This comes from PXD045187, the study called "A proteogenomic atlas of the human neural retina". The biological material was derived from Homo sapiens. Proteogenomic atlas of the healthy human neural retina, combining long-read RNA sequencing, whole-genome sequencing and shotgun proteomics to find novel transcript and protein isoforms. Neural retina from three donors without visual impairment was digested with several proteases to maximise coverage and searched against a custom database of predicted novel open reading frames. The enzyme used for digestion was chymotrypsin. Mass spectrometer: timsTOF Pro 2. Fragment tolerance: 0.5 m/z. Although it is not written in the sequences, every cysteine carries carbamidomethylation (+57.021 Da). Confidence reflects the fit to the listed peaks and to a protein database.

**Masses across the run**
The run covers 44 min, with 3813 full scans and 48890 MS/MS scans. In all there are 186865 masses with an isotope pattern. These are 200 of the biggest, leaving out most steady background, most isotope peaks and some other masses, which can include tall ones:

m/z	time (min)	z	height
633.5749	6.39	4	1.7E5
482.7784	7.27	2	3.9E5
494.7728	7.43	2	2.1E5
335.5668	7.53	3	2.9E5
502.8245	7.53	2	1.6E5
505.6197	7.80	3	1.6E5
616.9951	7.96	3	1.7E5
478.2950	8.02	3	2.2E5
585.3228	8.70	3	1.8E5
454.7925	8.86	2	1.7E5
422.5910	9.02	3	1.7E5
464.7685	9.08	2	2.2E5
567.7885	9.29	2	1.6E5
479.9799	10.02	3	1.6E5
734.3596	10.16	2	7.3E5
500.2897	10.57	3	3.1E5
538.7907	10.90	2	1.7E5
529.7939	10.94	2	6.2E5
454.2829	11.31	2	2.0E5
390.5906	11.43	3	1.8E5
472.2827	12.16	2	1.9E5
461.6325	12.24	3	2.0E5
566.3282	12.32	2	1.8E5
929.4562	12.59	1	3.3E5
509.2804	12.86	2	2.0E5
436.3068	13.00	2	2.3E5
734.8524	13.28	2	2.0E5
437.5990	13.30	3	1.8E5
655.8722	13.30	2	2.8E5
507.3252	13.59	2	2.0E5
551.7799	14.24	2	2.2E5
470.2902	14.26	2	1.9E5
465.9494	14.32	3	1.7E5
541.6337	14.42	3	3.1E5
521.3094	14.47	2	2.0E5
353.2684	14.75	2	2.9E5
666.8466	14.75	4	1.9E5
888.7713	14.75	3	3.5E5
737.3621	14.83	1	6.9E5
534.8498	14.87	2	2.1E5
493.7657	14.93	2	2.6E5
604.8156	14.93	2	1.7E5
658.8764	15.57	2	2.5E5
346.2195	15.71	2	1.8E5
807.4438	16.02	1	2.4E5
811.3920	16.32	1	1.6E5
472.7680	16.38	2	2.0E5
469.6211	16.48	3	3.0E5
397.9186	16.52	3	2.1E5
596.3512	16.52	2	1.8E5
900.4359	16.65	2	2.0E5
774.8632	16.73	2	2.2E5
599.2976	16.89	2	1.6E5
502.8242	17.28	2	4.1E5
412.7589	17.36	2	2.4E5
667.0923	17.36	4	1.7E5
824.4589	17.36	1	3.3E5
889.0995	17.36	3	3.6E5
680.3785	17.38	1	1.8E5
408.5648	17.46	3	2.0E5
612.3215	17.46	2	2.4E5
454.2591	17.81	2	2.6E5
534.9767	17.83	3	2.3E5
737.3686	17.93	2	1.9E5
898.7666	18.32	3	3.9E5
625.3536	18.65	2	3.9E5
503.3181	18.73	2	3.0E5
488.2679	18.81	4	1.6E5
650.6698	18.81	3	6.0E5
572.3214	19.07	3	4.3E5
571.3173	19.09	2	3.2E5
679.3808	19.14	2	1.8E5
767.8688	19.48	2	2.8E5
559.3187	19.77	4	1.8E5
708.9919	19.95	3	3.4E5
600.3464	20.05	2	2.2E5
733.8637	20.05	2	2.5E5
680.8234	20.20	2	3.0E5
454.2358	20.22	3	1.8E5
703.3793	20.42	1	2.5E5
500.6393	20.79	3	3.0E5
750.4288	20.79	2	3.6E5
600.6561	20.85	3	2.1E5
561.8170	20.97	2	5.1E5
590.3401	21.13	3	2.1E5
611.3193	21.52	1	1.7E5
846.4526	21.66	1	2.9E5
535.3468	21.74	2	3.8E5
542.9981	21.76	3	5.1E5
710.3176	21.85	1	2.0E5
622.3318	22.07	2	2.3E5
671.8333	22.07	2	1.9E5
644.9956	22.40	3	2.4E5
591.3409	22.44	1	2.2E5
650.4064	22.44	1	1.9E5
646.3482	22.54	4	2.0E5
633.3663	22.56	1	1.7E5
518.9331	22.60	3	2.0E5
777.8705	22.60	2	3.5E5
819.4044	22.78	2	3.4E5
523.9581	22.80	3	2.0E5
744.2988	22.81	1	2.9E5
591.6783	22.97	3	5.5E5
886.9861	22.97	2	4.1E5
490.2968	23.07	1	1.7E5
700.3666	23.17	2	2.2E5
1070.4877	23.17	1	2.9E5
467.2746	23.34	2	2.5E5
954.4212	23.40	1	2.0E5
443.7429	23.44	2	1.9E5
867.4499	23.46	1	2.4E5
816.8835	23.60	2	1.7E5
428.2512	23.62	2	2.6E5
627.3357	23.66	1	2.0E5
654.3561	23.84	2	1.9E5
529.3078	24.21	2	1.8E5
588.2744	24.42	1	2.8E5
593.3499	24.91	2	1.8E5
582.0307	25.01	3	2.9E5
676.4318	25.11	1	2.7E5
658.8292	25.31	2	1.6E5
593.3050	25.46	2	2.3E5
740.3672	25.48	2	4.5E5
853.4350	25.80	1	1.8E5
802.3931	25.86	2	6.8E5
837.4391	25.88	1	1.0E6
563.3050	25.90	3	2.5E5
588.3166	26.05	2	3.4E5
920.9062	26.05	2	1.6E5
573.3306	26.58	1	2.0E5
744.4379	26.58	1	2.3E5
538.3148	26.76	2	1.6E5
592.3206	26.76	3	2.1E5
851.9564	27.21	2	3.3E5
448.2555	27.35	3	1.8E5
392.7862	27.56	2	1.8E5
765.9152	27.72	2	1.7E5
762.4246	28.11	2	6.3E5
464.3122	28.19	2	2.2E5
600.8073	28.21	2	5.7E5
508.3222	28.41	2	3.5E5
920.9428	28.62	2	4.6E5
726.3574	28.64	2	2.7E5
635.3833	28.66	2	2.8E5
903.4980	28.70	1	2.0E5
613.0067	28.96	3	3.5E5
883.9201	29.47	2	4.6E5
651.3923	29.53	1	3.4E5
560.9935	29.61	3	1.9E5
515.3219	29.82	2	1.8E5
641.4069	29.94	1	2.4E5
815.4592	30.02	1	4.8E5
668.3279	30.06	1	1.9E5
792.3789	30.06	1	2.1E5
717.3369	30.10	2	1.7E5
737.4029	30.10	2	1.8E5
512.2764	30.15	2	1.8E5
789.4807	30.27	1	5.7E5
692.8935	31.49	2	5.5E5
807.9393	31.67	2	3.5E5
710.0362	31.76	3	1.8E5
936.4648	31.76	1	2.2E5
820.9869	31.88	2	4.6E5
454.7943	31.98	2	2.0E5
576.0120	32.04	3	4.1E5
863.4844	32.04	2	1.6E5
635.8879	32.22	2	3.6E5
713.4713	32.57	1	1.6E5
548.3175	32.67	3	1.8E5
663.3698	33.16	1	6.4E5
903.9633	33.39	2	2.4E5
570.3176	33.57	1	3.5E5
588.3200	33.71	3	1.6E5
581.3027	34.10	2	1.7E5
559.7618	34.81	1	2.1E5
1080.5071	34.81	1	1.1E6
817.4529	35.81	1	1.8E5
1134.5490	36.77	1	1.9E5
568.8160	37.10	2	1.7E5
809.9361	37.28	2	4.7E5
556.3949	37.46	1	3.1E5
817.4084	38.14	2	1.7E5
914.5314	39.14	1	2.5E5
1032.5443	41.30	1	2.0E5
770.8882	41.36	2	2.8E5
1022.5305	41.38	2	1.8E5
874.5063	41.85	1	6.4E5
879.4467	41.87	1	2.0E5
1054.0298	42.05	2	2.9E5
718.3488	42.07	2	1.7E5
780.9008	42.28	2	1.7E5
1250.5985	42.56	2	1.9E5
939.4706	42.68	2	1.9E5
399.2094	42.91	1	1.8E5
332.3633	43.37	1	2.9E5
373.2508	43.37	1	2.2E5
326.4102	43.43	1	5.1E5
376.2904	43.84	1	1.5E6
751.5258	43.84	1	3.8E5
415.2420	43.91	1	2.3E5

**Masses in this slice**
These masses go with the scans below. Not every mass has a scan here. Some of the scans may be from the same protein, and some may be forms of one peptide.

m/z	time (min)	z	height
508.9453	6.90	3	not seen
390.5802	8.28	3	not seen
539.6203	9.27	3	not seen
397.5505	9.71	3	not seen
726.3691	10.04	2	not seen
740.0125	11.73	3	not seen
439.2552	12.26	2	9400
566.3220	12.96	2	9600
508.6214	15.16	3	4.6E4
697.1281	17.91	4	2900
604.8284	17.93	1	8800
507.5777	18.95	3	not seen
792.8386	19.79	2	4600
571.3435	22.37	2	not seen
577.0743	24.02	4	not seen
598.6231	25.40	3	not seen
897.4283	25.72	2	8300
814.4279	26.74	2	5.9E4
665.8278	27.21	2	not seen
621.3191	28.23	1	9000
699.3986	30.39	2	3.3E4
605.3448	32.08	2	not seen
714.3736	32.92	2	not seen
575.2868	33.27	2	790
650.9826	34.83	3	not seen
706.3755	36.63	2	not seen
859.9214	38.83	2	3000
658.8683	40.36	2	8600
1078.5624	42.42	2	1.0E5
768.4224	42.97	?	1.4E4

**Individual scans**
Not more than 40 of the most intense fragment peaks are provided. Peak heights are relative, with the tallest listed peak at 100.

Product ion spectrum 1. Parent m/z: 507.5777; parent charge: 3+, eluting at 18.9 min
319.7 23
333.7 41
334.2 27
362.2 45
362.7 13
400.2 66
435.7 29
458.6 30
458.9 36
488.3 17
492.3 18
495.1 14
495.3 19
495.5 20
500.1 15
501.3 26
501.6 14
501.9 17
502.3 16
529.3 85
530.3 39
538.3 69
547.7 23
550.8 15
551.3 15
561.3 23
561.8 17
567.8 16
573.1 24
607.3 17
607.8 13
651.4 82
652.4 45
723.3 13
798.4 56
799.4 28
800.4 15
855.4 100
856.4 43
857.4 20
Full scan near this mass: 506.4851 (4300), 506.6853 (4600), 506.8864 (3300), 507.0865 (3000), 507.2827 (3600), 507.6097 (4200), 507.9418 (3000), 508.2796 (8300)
Sequence: RQDEHGFISREF (confidence 99%)
Protein: Alpha-crystallin B chain (CRYAB, P02511)
Peak identities: [(333.7, "b5^2"), (362.2, "b6^2"), (400.2, "b3"), (435.7, "b7^2"), (492.3, "b8^2"), (501.9, "prec-18^3"), (529.3, "b4"), (530.3, "b4+i"), (538.3, "y4"), (561.3, "y9^2"), (651.4, "y5"), (652.4, "y5+i"), (723.3, "b6"), (798.4, "y6"), (799.4, "y6+i"), (855.4, "y7"), (856.4, "y7+i")]

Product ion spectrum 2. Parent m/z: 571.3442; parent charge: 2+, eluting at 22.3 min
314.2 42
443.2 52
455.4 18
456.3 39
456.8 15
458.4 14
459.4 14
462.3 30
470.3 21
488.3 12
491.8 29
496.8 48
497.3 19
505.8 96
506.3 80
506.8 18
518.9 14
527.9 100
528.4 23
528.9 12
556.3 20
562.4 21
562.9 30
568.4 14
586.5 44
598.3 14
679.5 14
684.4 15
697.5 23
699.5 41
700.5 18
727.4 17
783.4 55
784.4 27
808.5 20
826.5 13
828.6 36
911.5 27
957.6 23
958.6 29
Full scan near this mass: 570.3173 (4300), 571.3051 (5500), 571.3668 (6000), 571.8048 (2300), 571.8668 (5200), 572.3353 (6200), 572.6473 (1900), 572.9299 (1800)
Sequence: SPEELKVKVL (confidence 99%)
Protein: Alpha-crystallin B chain (CRYAB, P02511)
Peak identities: [(314.2, "b3"), (443.2, "b4"), (456.3, "b8^2"), (458.4, "y4"), (505.8, "b9^2"), (527.9, "y9^2"), (556.3, "b5"), (562.4, "prec-18^2"), (568.4, "y5-18"), (586.5, "y5"), (684.4, "b6"), (699.5, "y6"), (700.5, "y6+i"), (783.4, "b7"), (784.4, "b7+i"), (828.6, "y7"), (911.5, "b8"), (957.6, "y8")]

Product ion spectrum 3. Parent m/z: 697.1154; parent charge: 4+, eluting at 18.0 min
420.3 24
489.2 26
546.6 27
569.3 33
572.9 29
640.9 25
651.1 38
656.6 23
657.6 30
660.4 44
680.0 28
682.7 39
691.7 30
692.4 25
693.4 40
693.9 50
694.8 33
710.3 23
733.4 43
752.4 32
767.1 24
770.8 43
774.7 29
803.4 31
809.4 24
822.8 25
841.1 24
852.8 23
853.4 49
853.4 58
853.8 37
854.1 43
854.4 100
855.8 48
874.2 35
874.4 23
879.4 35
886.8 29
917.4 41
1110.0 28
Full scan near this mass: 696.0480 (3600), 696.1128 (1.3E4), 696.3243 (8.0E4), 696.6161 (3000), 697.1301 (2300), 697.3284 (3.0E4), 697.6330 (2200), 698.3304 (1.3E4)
Sequence: KVKVLGDVIEVHGKHEERQDEHGF (confidence 99%)
Protein: Alpha-crystallin B chain (CRYAB, P02511)
Peak identities: [(420.3, "b8^2"), (489.2, "y4"), (569.3, "y14^3"), (682.7, "y17^3"), (752.4, "b14^2"), (803.4, "y13^2"), (809.4, "b21^3"), (852.8, "y14^2"), (853.8, "y22^3"), (874.4, "b23^3"), (886.8, "y23^3"), (917.4, "y15^2"), (1110.0, "y19^2")]

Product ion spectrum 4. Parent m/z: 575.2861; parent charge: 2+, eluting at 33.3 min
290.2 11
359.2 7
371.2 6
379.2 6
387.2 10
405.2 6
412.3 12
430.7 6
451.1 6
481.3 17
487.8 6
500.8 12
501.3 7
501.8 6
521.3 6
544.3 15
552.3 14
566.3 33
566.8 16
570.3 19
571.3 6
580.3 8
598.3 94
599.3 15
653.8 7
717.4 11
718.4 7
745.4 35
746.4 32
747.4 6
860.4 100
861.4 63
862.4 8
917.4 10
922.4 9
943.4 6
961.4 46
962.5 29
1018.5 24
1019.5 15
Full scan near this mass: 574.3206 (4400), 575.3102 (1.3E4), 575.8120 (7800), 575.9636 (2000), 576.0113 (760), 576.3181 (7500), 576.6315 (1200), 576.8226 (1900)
Sequence: RAPSWFDTGL (confidence 99%)
Protein: Alpha-crystallin B chain (CRYAB, P02511)
Peak identities: [(290.2, "y3"), (387.2, "y4-18"), (405.2, "y4"), (412.3, "b4"), (430.7, "b7^2"), (481.3, "b8^2"), (552.3, "y5"), (566.3, "prec-18^2"), (570.3, "a5"), (580.3, "b5-18"), (598.3, "b5"), (599.3, "b5+i"), (717.4, "a6"), (745.4, "b6"), (860.4, "b7"), (861.4, "b7+i"), (922.4, "y8"), (943.4, "b8-18"), (961.4, "b8"), (962.5, "b8+i"), (1018.5, "b9"), (1019.5, "b9+i")]

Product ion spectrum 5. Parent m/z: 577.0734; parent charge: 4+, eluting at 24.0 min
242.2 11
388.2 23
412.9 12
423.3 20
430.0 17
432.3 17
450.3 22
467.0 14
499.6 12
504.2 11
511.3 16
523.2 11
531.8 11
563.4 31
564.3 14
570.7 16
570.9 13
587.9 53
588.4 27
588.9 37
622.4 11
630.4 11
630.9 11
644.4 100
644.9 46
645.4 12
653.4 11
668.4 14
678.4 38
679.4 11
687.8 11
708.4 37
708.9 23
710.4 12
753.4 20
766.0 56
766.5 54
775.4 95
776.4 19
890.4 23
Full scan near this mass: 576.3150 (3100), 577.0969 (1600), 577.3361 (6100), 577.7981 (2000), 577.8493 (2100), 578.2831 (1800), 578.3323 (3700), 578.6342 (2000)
Sequence: LQRTVKHPTLLQDPDLRQF (confidence 99%)
Protein: Sorting nexin-2 (SNX2, O60749)
Peak identities: [(242.2, "b2"), (388.2, "y6^2"), (432.3, "y3-18 or b7^2"), (450.3, "y3"), (511.3, "b13^3"), (563.4, "y4"), (564.3, "y4+i"), (587.9, "b10^2"), (644.4, "b11^2"), (678.4, "y5"), (679.4, "y5+i"), (708.4, "b12^2 or b6-18"), (766.0, "b13^2"), (775.4, "y6"), (776.4, "y6+i"), (890.4, "y7")]

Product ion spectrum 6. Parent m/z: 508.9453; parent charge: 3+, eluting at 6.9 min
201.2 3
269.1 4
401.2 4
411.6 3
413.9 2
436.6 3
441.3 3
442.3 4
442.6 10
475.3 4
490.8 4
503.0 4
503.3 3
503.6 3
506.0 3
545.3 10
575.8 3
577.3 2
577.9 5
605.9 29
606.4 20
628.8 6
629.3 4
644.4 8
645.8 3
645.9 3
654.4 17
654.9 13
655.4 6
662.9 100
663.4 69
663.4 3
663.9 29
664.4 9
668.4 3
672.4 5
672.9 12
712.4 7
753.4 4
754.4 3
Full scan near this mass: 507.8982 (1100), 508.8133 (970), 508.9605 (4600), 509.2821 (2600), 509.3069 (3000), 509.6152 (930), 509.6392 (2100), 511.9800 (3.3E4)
Sequence: TVNGPRKQVSGPER (confidence 99%)
Protein: Alpha-crystallin B chain (CRYAB, P02511)
Peak identities: [(201.2, "b2"), (401.2, "y3"), (442.6, "y12^3"), (490.8, "b9^2"), (545.3, "y5"), (577.3, "y10^2"), (605.9, "y11^2"), (644.4, "y6"), (662.9, "y12^2"), (712.4, "y13^2"), (753.4, "b7")]

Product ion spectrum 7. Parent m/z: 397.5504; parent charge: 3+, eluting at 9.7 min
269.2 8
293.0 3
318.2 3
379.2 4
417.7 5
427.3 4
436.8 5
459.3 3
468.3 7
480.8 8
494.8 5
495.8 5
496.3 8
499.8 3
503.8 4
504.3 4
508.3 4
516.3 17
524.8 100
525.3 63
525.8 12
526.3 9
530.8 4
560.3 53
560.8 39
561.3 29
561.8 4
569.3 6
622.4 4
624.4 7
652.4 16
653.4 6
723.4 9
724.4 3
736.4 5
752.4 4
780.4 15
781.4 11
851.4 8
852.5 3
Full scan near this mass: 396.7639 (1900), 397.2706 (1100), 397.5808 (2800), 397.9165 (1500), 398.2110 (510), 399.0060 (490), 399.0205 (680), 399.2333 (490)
Sequence: AAGVRNPQQHL (confidence 99%)
Protein: Polyadenylate-binding protein 1 (PABPC1, P11940)
Peak identities: [(269.2, "y2"), (379.2, "y3-18"), (496.3, "y8^2"), (508.3, "y4-17"), (524.8, "y9^2"), (525.3, "y4"), (560.3, "y10^2"), (569.3, "b6"), (622.4, "y5"), (736.4, "y6")]

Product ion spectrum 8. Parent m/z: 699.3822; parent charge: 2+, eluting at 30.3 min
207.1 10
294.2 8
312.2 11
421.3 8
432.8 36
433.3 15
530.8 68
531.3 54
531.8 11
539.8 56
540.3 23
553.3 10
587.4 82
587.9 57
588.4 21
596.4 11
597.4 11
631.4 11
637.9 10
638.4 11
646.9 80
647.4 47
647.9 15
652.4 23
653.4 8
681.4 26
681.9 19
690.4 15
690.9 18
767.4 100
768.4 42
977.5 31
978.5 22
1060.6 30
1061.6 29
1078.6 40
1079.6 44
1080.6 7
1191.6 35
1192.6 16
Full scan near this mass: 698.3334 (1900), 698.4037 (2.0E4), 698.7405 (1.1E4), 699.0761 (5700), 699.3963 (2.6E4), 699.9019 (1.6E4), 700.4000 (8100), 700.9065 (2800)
Sequence: RIPADVDPLTITS (confidence 99%)
Protein: Alpha-crystallin B chain (CRYAB, P02511)
Peak identities: [(207.1, "y2"), (432.8, "b8^2"), (539.8, "b10^2"), (553.3, "b5"), (596.4, "b11^2"), (631.4, "y6"), (646.9, "b12^2"), (652.4, "b6"), (653.4, "b6+i"), (690.4, "prec-18^2"), (767.4, "b7"), (768.4, "b7+i"), (977.5, "b9"), (978.5, "b9+i"), (1060.6, "b10-18"), (1078.6, "b10"), (1191.6, "b11"), (1192.6, "b11+i")]

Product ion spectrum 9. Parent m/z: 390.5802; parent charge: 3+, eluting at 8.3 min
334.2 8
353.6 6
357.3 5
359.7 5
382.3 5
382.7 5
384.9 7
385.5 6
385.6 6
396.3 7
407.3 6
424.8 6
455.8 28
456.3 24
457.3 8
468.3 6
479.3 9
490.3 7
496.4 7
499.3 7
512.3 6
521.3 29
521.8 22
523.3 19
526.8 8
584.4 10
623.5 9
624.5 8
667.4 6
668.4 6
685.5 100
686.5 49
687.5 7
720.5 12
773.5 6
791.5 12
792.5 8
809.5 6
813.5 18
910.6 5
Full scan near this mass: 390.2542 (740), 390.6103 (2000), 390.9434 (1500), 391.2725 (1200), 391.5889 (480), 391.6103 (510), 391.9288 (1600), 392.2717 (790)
Sequence: EKVQINVVKL (confidence 85%)
Protein: Nesprin-2 (SYNE2, Q8WXH0)
Peak identities: [(357.3, "b3"), (407.3, "y7^2"), (455.8, "b8^2"), (468.3, "b4-17"), (521.3, "y9^2"), (685.5, "y6"), (686.5, "y6+i"), (813.5, "y7"), (910.6, "b8")]

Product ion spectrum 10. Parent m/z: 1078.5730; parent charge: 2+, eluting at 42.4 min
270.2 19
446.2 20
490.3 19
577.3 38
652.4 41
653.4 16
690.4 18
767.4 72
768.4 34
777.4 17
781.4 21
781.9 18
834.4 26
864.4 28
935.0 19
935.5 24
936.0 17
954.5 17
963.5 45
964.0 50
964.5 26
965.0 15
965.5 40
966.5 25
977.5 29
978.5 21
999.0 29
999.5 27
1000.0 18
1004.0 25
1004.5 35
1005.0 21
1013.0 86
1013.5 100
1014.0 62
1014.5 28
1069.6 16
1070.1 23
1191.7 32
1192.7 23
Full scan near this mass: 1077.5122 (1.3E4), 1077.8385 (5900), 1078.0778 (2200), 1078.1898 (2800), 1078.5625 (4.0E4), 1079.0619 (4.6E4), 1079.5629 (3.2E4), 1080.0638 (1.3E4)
Compared with scan 8, this peptide measures about 758.38 Da heavier. The peaks in common include that scan's b6, b7, b9 and b11. Shifted by that mass: that scan's y2 to 965.5 (y10 here).
Sequence: RIPADVDPLTITSSLSSDGVL (confidence 99%)
Protein: Alpha-crystallin B chain (CRYAB, P02511)
Peak identities: [(270.2, "b2"), (490.3, "y5"), (577.3, "y6"), (652.4, "b6"), (653.4, "b6+i"), (690.4, "y7"), (767.4, "b7"), (768.4, "b7+i"), (777.4, "y8"), (864.4, "y9 or b8"), (964.0, "b19^2"), (965.5, "y10"), (966.5, "y10+i"), (977.5, "b9"), (978.5, "b9+i"), (1013.5, "b20^2"), (1069.6, "prec-18^2"), (1191.7, "b11"), (1192.7, "b11+i")]

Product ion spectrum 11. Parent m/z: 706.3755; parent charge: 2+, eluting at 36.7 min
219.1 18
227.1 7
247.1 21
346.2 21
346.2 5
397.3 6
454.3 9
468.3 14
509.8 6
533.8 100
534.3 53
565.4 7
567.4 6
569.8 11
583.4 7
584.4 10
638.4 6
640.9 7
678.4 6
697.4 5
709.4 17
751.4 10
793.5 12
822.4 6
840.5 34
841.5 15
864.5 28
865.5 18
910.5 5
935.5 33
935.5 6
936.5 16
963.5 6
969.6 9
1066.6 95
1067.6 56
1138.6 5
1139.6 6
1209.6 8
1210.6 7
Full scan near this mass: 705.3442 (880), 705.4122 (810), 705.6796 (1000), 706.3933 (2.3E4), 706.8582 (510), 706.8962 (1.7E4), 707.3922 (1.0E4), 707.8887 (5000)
Sequence: DMVPEPKIIDAAL (confidence 99%)
Protein: Cytochrome c oxidase subunit 5A, mitochondrial (COX5A, P20674)
Peak identities: [(219.1, "a2"), (247.1, "b2"), (346.2, "b3"), (533.8, "y10^2"), (569.8, "b10^2"), (583.4, "y11^2"), (697.4, "prec-18^2"), (822.4, "y8-18"), (840.5, "y8"), (841.5, "y8+i"), (910.5, "b8"), (969.6, "y9"), (1066.6, "y10"), (1067.6, "y10+i"), (1138.6, "b10"), (1209.6, "b11"), (1210.6, "b11+i")]

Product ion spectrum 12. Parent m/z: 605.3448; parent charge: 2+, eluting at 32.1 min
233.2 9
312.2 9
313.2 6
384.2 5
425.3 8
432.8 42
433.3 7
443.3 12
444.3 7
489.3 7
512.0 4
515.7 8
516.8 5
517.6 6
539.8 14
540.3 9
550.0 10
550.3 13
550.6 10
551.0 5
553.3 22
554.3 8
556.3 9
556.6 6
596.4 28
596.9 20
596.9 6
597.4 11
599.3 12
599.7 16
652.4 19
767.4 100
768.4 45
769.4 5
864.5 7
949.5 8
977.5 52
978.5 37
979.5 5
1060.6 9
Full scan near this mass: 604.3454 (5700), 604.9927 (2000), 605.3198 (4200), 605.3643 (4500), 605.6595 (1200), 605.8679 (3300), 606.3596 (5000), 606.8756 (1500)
Against scan 8, the neutral mass is about 188.07 Da lighter. Recurring here: scan 8's b5, b6, b7, b8^2, b9 and b10^2. Shifted by that mass: scan 8's y6 to 443.3 (y4 here).
Sequence: RIPADVDPLTI (confidence 99%)
Protein: Alpha-crystallin B chain (CRYAB, P02511)
Peak identities: [(233.2, "y2"), (384.2, "b7^2"), (425.3, "y4-18"), (432.8, "b8^2"), (443.3, "y4"), (489.3, "b9^2"), (539.8, "b10^2"), (540.3, "y5-18"), (553.3, "b5"), (554.3, "b5+i"), (596.4, "prec-18^2"), (652.4, "b6"), (767.4, "b7"), (768.4, "b7+i"), (864.5, "b8"), (949.5, "a9"), (977.5, "b9"), (978.5, "b9+i"), (1060.6, "b10-18")]

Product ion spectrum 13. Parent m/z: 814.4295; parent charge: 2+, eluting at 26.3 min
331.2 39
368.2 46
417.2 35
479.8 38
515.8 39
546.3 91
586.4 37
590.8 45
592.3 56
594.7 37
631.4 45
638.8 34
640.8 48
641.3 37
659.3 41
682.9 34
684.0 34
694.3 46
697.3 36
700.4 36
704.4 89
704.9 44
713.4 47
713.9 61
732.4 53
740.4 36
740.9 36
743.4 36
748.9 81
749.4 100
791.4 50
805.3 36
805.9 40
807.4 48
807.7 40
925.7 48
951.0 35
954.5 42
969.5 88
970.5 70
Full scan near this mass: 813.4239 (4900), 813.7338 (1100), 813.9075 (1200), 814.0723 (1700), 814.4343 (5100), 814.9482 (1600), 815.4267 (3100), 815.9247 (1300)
Sequence: LESSELPRAVNTQAL (confidence 90%)
Protein: Sorting nexin-2 (SNX2, O60749)
Peak identities: [(331.2, "y3"), (417.2, "b4"), (546.3, "y5 or b5"), (641.3, "b6-18"), (659.3, "b6"), (805.3, "prec-18^2"), (969.5, "y9"), (970.5, "y9+i")]

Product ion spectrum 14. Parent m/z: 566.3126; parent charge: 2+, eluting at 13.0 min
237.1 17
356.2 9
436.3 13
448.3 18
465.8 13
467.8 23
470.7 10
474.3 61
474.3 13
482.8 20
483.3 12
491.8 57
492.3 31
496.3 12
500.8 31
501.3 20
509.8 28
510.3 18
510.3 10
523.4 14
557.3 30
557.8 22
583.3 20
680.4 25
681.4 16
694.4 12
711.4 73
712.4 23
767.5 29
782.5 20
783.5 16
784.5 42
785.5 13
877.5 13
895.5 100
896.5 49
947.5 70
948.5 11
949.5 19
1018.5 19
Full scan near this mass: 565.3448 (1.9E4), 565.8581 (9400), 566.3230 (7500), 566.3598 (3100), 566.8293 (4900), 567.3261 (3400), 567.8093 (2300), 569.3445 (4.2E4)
Sequence: IAPRIESKSM (confidence 99%)
Protein: Sorting nexin-2 (SNX2, O60749)
Peak identities: [(237.1, "y2"), (448.3, "b8^2"), (474.3, "y8^2"), (491.8, "b9^2"), (509.8, "y9^2"), (523.4, "a5"), (557.3, "prec-18^2"), (680.4, "b6"), (694.4, "y6"), (767.5, "b7"), (877.5, "b8-18"), (895.5, "b8"), (896.5, "b8+i"), (947.5, "y8"), (948.5, "y8+i"), (1018.5, "y9")]

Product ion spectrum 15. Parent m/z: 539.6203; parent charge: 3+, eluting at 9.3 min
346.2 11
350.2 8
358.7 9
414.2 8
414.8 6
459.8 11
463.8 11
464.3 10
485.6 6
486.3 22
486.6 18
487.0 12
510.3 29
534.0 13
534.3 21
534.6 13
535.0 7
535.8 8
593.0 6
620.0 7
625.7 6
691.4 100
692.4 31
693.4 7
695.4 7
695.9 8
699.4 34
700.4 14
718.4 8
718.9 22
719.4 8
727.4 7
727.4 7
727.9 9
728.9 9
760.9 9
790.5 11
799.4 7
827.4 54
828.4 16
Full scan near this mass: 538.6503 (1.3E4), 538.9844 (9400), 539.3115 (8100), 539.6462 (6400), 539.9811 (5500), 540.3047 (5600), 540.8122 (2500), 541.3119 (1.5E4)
Sequence: ARPGTTDQVPRQKY (confidence 90%)
Protein: Isoform LCRMP-4 of Dihydropyrimidinase-related protein 3 (DPYSL3, Q14195-2)
Peak identities: [(346.2, "y5^2"), (350.2, "b7^2"), (414.2, "b8^2"), (459.8, "y7^2"), (463.8, "b9^2"), (534.0, "prec-18^3"), (691.4, "y5"), (692.4, "y5+i"), (695.4, "y12^2"), (699.4, "b7"), (700.4, "b7+i"), (718.4, "b13^2"), (790.5, "y6"), (827.4, "b8"), (828.4, "b8+i")]

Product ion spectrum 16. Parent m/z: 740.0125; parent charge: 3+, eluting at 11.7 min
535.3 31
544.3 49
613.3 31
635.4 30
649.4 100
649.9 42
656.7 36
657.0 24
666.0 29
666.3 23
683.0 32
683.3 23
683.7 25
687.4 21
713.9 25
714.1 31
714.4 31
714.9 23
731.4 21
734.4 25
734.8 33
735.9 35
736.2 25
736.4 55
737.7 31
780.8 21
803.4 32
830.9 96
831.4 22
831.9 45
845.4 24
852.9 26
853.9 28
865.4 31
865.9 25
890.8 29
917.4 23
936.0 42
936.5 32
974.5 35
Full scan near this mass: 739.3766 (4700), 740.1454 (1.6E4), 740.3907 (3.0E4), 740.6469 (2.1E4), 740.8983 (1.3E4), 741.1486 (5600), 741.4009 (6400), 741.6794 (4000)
Sequence: GDVIEVHGKHEERQDEHGF (confidence 90%)
Protein: Alpha-crystallin B chain (CRYAB, P02511)
Peak identities: [(613.3, "b6"), (649.9, "y16^3"), (657.0, "b12-18^2"), (666.0, "b12^2"), (734.4, "prec-18^3"), (734.8, "y12^2"), (803.4, "y13^2"), (852.9, "y14^2"), (865.4, "b15^2"), (917.4, "y15^2 or b9-18"), (974.5, "y16^2")]

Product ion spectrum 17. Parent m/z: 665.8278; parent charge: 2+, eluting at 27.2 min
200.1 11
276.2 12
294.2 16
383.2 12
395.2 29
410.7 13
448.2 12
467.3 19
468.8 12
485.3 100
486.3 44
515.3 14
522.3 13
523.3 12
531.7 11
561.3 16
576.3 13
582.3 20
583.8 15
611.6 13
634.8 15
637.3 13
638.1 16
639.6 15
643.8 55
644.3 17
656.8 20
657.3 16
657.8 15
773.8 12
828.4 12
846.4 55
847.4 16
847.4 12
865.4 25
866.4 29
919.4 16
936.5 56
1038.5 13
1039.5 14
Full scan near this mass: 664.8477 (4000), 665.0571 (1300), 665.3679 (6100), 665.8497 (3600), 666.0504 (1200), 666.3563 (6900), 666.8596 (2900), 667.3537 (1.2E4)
Sequence: GGQKNPPWATQF (confidence 99%)
Protein: Cell division cycle and apoptosis regulator protein 1 (CCAR1, Q8IX12)
Peak identities: [(276.2, "y2-18"), (294.2, "y2"), (395.2, "y3"), (448.2, "y4-18"), (467.3, "b5-18"), (468.8, "b9^2"), (485.3, "b5"), (486.3, "b5+i"), (582.3, "b6"), (637.3, "y11^2"), (656.8, "prec-18^2"), (828.4, "y7-18"), (846.4, "y7"), (865.4, "b8"), (919.4, "b9-17"), (936.5, "b9")]

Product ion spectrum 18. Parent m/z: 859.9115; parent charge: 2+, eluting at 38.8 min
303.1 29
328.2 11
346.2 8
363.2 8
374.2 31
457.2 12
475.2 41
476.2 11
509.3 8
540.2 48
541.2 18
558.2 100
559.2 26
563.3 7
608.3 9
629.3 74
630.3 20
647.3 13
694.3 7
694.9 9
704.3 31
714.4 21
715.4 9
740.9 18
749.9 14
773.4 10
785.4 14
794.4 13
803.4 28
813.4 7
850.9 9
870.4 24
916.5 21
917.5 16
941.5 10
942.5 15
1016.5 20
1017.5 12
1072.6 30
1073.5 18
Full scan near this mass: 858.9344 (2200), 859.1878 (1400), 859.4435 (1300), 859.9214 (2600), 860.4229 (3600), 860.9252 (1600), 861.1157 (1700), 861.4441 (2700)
Sequence: [Acetyl]-MEATTAGVGRLEEEAL (confidence 99%)
Protein: Coiled-coil domain-containing protein 12 (CCDC12, Q8WUD4)
Peak identities: [(303.1, "b2"), (346.2, "a3"), (374.2, "b3"), (457.2, "b4-18"), (475.2, "b4"), (476.2, "b4+i"), (558.2, "b5-18"), (559.2, "b5-18+i"), (563.3, "y11-18^2"), (629.3, "b6-18"), (630.3, "b6-18+i"), (647.3, "b6"), (694.3, "b13^2"), (704.3, "b7"), (773.4, "y15^2"), (785.4, "b8-18"), (794.4, "b15^2"), (803.4, "b8"), (850.9, "prec-18^2"), (916.5, "y8"), (1016.5, "b10"), (1017.5, "b10+i"), (1072.6, "y10"), (1073.5, "y10+i")]

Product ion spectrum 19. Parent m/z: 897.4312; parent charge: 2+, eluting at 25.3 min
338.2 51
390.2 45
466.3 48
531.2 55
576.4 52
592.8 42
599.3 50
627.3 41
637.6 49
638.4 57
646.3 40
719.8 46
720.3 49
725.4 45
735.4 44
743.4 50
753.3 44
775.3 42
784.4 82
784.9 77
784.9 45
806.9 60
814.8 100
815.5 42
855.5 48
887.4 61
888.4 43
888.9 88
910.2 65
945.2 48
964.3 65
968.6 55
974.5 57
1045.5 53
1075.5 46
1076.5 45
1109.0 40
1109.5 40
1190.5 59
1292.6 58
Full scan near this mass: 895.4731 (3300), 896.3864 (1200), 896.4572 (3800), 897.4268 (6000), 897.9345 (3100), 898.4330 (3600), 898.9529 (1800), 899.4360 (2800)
Sequence: LLEFTDTSYEEKRY (confidence 99%)
Protein: Glutathione S-transferase Mu 3 (GSTM3, P21266)
Peak identities: [(338.2, "y2"), (466.3, "y3"), (576.4, "a5"), (646.3, "y10^2"), (719.8, "y11^2"), (784.4, "y12^2"), (887.4, "y6"), (974.5, "y7"), (1075.5, "y8"), (1190.5, "y9")]

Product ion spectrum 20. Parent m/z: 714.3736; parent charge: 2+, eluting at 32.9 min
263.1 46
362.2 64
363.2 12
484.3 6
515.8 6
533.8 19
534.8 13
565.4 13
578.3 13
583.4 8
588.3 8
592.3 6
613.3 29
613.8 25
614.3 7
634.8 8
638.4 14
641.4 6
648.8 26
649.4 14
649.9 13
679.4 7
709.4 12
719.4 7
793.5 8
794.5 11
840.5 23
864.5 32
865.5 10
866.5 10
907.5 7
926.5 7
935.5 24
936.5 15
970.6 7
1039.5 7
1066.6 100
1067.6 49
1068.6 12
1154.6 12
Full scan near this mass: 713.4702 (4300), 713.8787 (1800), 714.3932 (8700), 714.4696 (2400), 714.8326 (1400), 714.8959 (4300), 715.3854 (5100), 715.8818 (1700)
Compared with scan 11, this peptide measures about 16.00 Da heavier. The peaks in common include that scan's y8, y10, y10^2 and y11^2. Shifted by that mass: that scan's b2 to 263.1, b3 to 362.2, b8 to 926.5, b10 to 1154.6.
Sequence: DM[Oxidation]VPEPKIIDAAL (confidence 99%)
Protein: Cytochrome c oxidase subunit 5A, mitochondrial (COX5A, P20674)
Peak identities: [(263.1, "b2"), (362.2, "b3"), (363.2, "b3+i"), (484.3, "y5-18"), (533.8, "y10^2"), (583.4, "y11^2"), (588.3, "b5"), (613.3, "b11^2"), (648.8, "b12^2"), (840.5, "y8"), (926.5, "b8"), (1039.5, "b9"), (1066.6, "y10"), (1067.6, "y10+i"), (1154.6, "b10")]

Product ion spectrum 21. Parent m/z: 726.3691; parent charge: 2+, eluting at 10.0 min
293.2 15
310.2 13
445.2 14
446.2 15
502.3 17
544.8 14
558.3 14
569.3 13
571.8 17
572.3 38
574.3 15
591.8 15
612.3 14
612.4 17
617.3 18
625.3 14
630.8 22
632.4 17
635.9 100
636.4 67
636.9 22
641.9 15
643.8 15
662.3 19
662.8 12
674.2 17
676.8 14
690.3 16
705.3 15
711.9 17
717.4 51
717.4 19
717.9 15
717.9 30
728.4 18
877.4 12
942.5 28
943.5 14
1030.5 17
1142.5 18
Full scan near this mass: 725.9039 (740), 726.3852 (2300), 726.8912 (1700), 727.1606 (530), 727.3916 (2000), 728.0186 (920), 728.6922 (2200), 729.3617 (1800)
Sequence: KQAKEIEDAEKY (confidence 90%)
Protein: S-adenosylhomocysteine hydrolase-like protein 1 (AHCYL1, O43865)
Peak identities: [(293.2, "y2-17"), (310.2, "y2 or b3-18"), (625.3, "y5"), (635.9, "b11^2"), (662.3, "y11^2"), (717.4, "prec-18^2"), (942.5, "b8"), (943.5, "b8+i"), (1142.5, "b10")]

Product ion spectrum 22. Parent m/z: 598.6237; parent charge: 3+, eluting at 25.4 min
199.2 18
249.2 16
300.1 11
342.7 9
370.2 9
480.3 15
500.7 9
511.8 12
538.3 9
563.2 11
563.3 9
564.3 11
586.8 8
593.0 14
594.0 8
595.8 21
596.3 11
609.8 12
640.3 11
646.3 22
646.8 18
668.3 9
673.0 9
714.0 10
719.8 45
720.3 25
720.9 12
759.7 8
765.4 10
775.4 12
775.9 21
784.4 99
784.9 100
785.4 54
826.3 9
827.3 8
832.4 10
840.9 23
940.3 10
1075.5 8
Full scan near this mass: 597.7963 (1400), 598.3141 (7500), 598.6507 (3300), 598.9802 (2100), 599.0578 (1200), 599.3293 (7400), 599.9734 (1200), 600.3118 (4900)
The same neutral mass as scan 19, in a different charge state and at about the same time. Shared peaks include scan 19's y8, y10^2, y11^2 and y12^2.
Sequence: LLEFTDTSYEEKRY (confidence 90%)
Protein: Glutathione S-transferase Mu 3 (GSTM3, P21266)
Peak identities: [(199.2, "a2"), (538.3, "y8^2"), (586.8, "y9-18^2"), (593.0, "prec-18^3"), (595.8, "y9^2"), (646.3, "y10^2"), (719.8, "y11^2"), (775.4, "y12-18^2"), (784.4, "y12^2"), (840.9, "y13^2"), (1075.5, "y8")]

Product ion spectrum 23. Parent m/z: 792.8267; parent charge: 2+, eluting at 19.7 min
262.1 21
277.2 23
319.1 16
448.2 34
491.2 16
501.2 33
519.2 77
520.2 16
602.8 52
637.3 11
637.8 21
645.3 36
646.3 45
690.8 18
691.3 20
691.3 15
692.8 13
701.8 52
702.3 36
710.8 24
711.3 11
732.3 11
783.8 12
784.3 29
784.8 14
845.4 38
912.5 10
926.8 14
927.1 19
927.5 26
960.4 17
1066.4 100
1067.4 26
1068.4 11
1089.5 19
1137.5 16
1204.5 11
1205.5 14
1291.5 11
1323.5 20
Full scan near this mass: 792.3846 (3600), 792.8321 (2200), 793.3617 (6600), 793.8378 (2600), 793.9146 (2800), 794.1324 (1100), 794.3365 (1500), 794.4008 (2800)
Sequence: TCGEAPDYDRSQW (confidence 90%)
Protein: Glutathione S-transferase Mu 3 (GSTM3, P21266)
Peak identities: [(262.1, "b2"), (319.1, "b3"), (448.2, "b4"), (491.2, "a5"), (501.2, "b5-18"), (519.2, "b5"), (520.2, "b5+i"), (690.8, "b12^2"), (691.3, "y5"), (783.8, "prec-18^2"), (1066.4, "y8"), (1067.4, "y8+i"), (1137.5, "y9"), (1323.5, "y11")]

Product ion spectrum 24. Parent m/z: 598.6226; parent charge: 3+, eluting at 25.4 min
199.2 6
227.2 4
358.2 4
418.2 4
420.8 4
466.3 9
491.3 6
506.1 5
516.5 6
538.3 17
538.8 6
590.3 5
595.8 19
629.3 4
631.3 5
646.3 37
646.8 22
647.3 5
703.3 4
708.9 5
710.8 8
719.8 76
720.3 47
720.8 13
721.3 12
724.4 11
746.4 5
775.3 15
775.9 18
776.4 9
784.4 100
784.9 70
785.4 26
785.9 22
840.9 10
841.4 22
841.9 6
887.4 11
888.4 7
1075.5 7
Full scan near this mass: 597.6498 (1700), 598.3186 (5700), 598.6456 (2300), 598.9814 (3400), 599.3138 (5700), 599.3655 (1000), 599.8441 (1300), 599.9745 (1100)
The same neutral mass as scan 19, in a different charge state and at about the same time. The peaks in common include that scan's y3, y6, y8, y10^2, y11^2 and y12^2.
Sequence: LLEFTDTSYEEKRY (confidence 99%)
Protein: Glutathione S-transferase Mu 3 (GSTM3, P21266)
Peak identities: [(199.2, "a2"), (227.2, "b2"), (466.3, "y3"), (538.3, "y8^2"), (595.8, "y9^2"), (646.3, "y10^2"), (710.8, "y11-18^2"), (719.8, "y11^2"), (724.4, "y5"), (775.3, "y12-18^2"), (784.4, "y12^2"), (840.9, "y13^2"), (887.4, "y6"), (888.4, "y6+i"), (1075.5, "y8")]

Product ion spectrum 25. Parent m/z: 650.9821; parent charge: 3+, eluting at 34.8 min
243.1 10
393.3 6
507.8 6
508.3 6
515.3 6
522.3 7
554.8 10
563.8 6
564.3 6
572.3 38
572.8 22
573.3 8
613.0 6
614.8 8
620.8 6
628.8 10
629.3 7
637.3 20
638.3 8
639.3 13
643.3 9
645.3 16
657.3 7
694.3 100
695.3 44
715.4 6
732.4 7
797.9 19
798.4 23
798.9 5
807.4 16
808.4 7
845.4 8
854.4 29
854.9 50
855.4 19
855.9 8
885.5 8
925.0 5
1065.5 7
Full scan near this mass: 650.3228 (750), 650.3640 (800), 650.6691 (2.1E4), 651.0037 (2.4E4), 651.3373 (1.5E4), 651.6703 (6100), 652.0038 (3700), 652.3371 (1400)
Sequence: NEISGQSVAEQLQKADAY (confidence 90%)
Protein: Nesprin-2 (SYNE2, Q8WXH0)
Peak identities: [(508.3, "b10^2"), (572.3, "b11^2"), (628.8, "b12^2"), (629.3, "b6"), (645.3, "prec-18^3"), (797.9, "y15^2"), (845.4, "y16-18^2"), (854.4, "y16^2"), (885.5, "b17^2"), (1065.5, "y9")]

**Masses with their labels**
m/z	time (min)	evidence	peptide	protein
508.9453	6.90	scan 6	TVNGPRKQVSGPER	CRYAB
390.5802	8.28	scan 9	EKVQINVVKL	SYNE2
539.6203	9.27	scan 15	ARPGTTDQVPRQKY	DPYSL3
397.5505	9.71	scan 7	AAGVRNPQQHL	PABPC1
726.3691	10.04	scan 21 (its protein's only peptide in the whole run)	KQAKEIEDAEKY	AHCYL1 (rests on one peptide)
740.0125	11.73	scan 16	GDVIEVHGKHEERQDEHGF	CRYAB
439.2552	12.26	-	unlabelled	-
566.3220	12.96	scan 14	IAPRIESKSM	SNX2
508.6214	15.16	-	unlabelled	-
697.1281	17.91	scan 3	KVKVLGDVIEVHGKHEERQDEHGF	CRYAB
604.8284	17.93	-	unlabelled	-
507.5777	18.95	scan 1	RQDEHGFISREF	CRYAB
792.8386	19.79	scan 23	TCGEAPDYDRSQW	GSTM3
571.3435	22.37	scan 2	SPEELKVKVL	CRYAB
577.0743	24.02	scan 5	LQRTVKHPTLLQDPDLRQF	SNX2
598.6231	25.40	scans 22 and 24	LLEFTDTSYEEKRY	GSTM3
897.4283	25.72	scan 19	LLEFTDTSYEEKRY	GSTM3
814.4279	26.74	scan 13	LESSELPRAVNTQAL	SNX2
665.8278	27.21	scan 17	GGQKNPPWATQF	CCAR1
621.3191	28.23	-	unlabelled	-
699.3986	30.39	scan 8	RIPADVDPLTITS	CRYAB
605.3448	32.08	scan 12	RIPADVDPLTI	CRYAB
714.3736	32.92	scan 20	DM[Oxidation]VPEPKIIDAAL	COX5A
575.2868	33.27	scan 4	RAPSWFDTGL	CRYAB
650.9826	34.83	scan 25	NEISGQSVAEQLQKADAY	SYNE2
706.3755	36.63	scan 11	DMVPEPKIIDAAL	COX5A
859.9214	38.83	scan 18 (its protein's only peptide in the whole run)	[Acetyl]-MEATTAGVGRLEEEAL	CCDC12 (rests on one peptide)
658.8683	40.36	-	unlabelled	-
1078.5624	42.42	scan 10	RIPADVDPLTITSSLSSDGVL	CRYAB
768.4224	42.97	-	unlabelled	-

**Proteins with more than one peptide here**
- Scans 1, 2, 3, 4, 6, 8, 10, 12 and 16: 9 peptides of Alpha-crystallin B chain (CRYAB, P02511). These scans cover residues 56-65, 85-118 and 123-157 of its 175 residues.
- Scans 5, 13 and 14: 3 peptides of Sorting nexin-2 (SNX2, O60749). These scans cover residues 109-118 and 243-276 of its 519 residues.
- Scans 9 and 25: 2 peptides of Nesprin-2 (SYNE2, Q8WXH0). These scans cover residues 821-830 and 4661-4678 of its 6885 residues.
- Scans 19, 22, 23 and 24: 2 peptides of Glutathione S-transferase Mu 3 (GSTM3, P21266). These scans cover residues 24-50 of its 225 residues.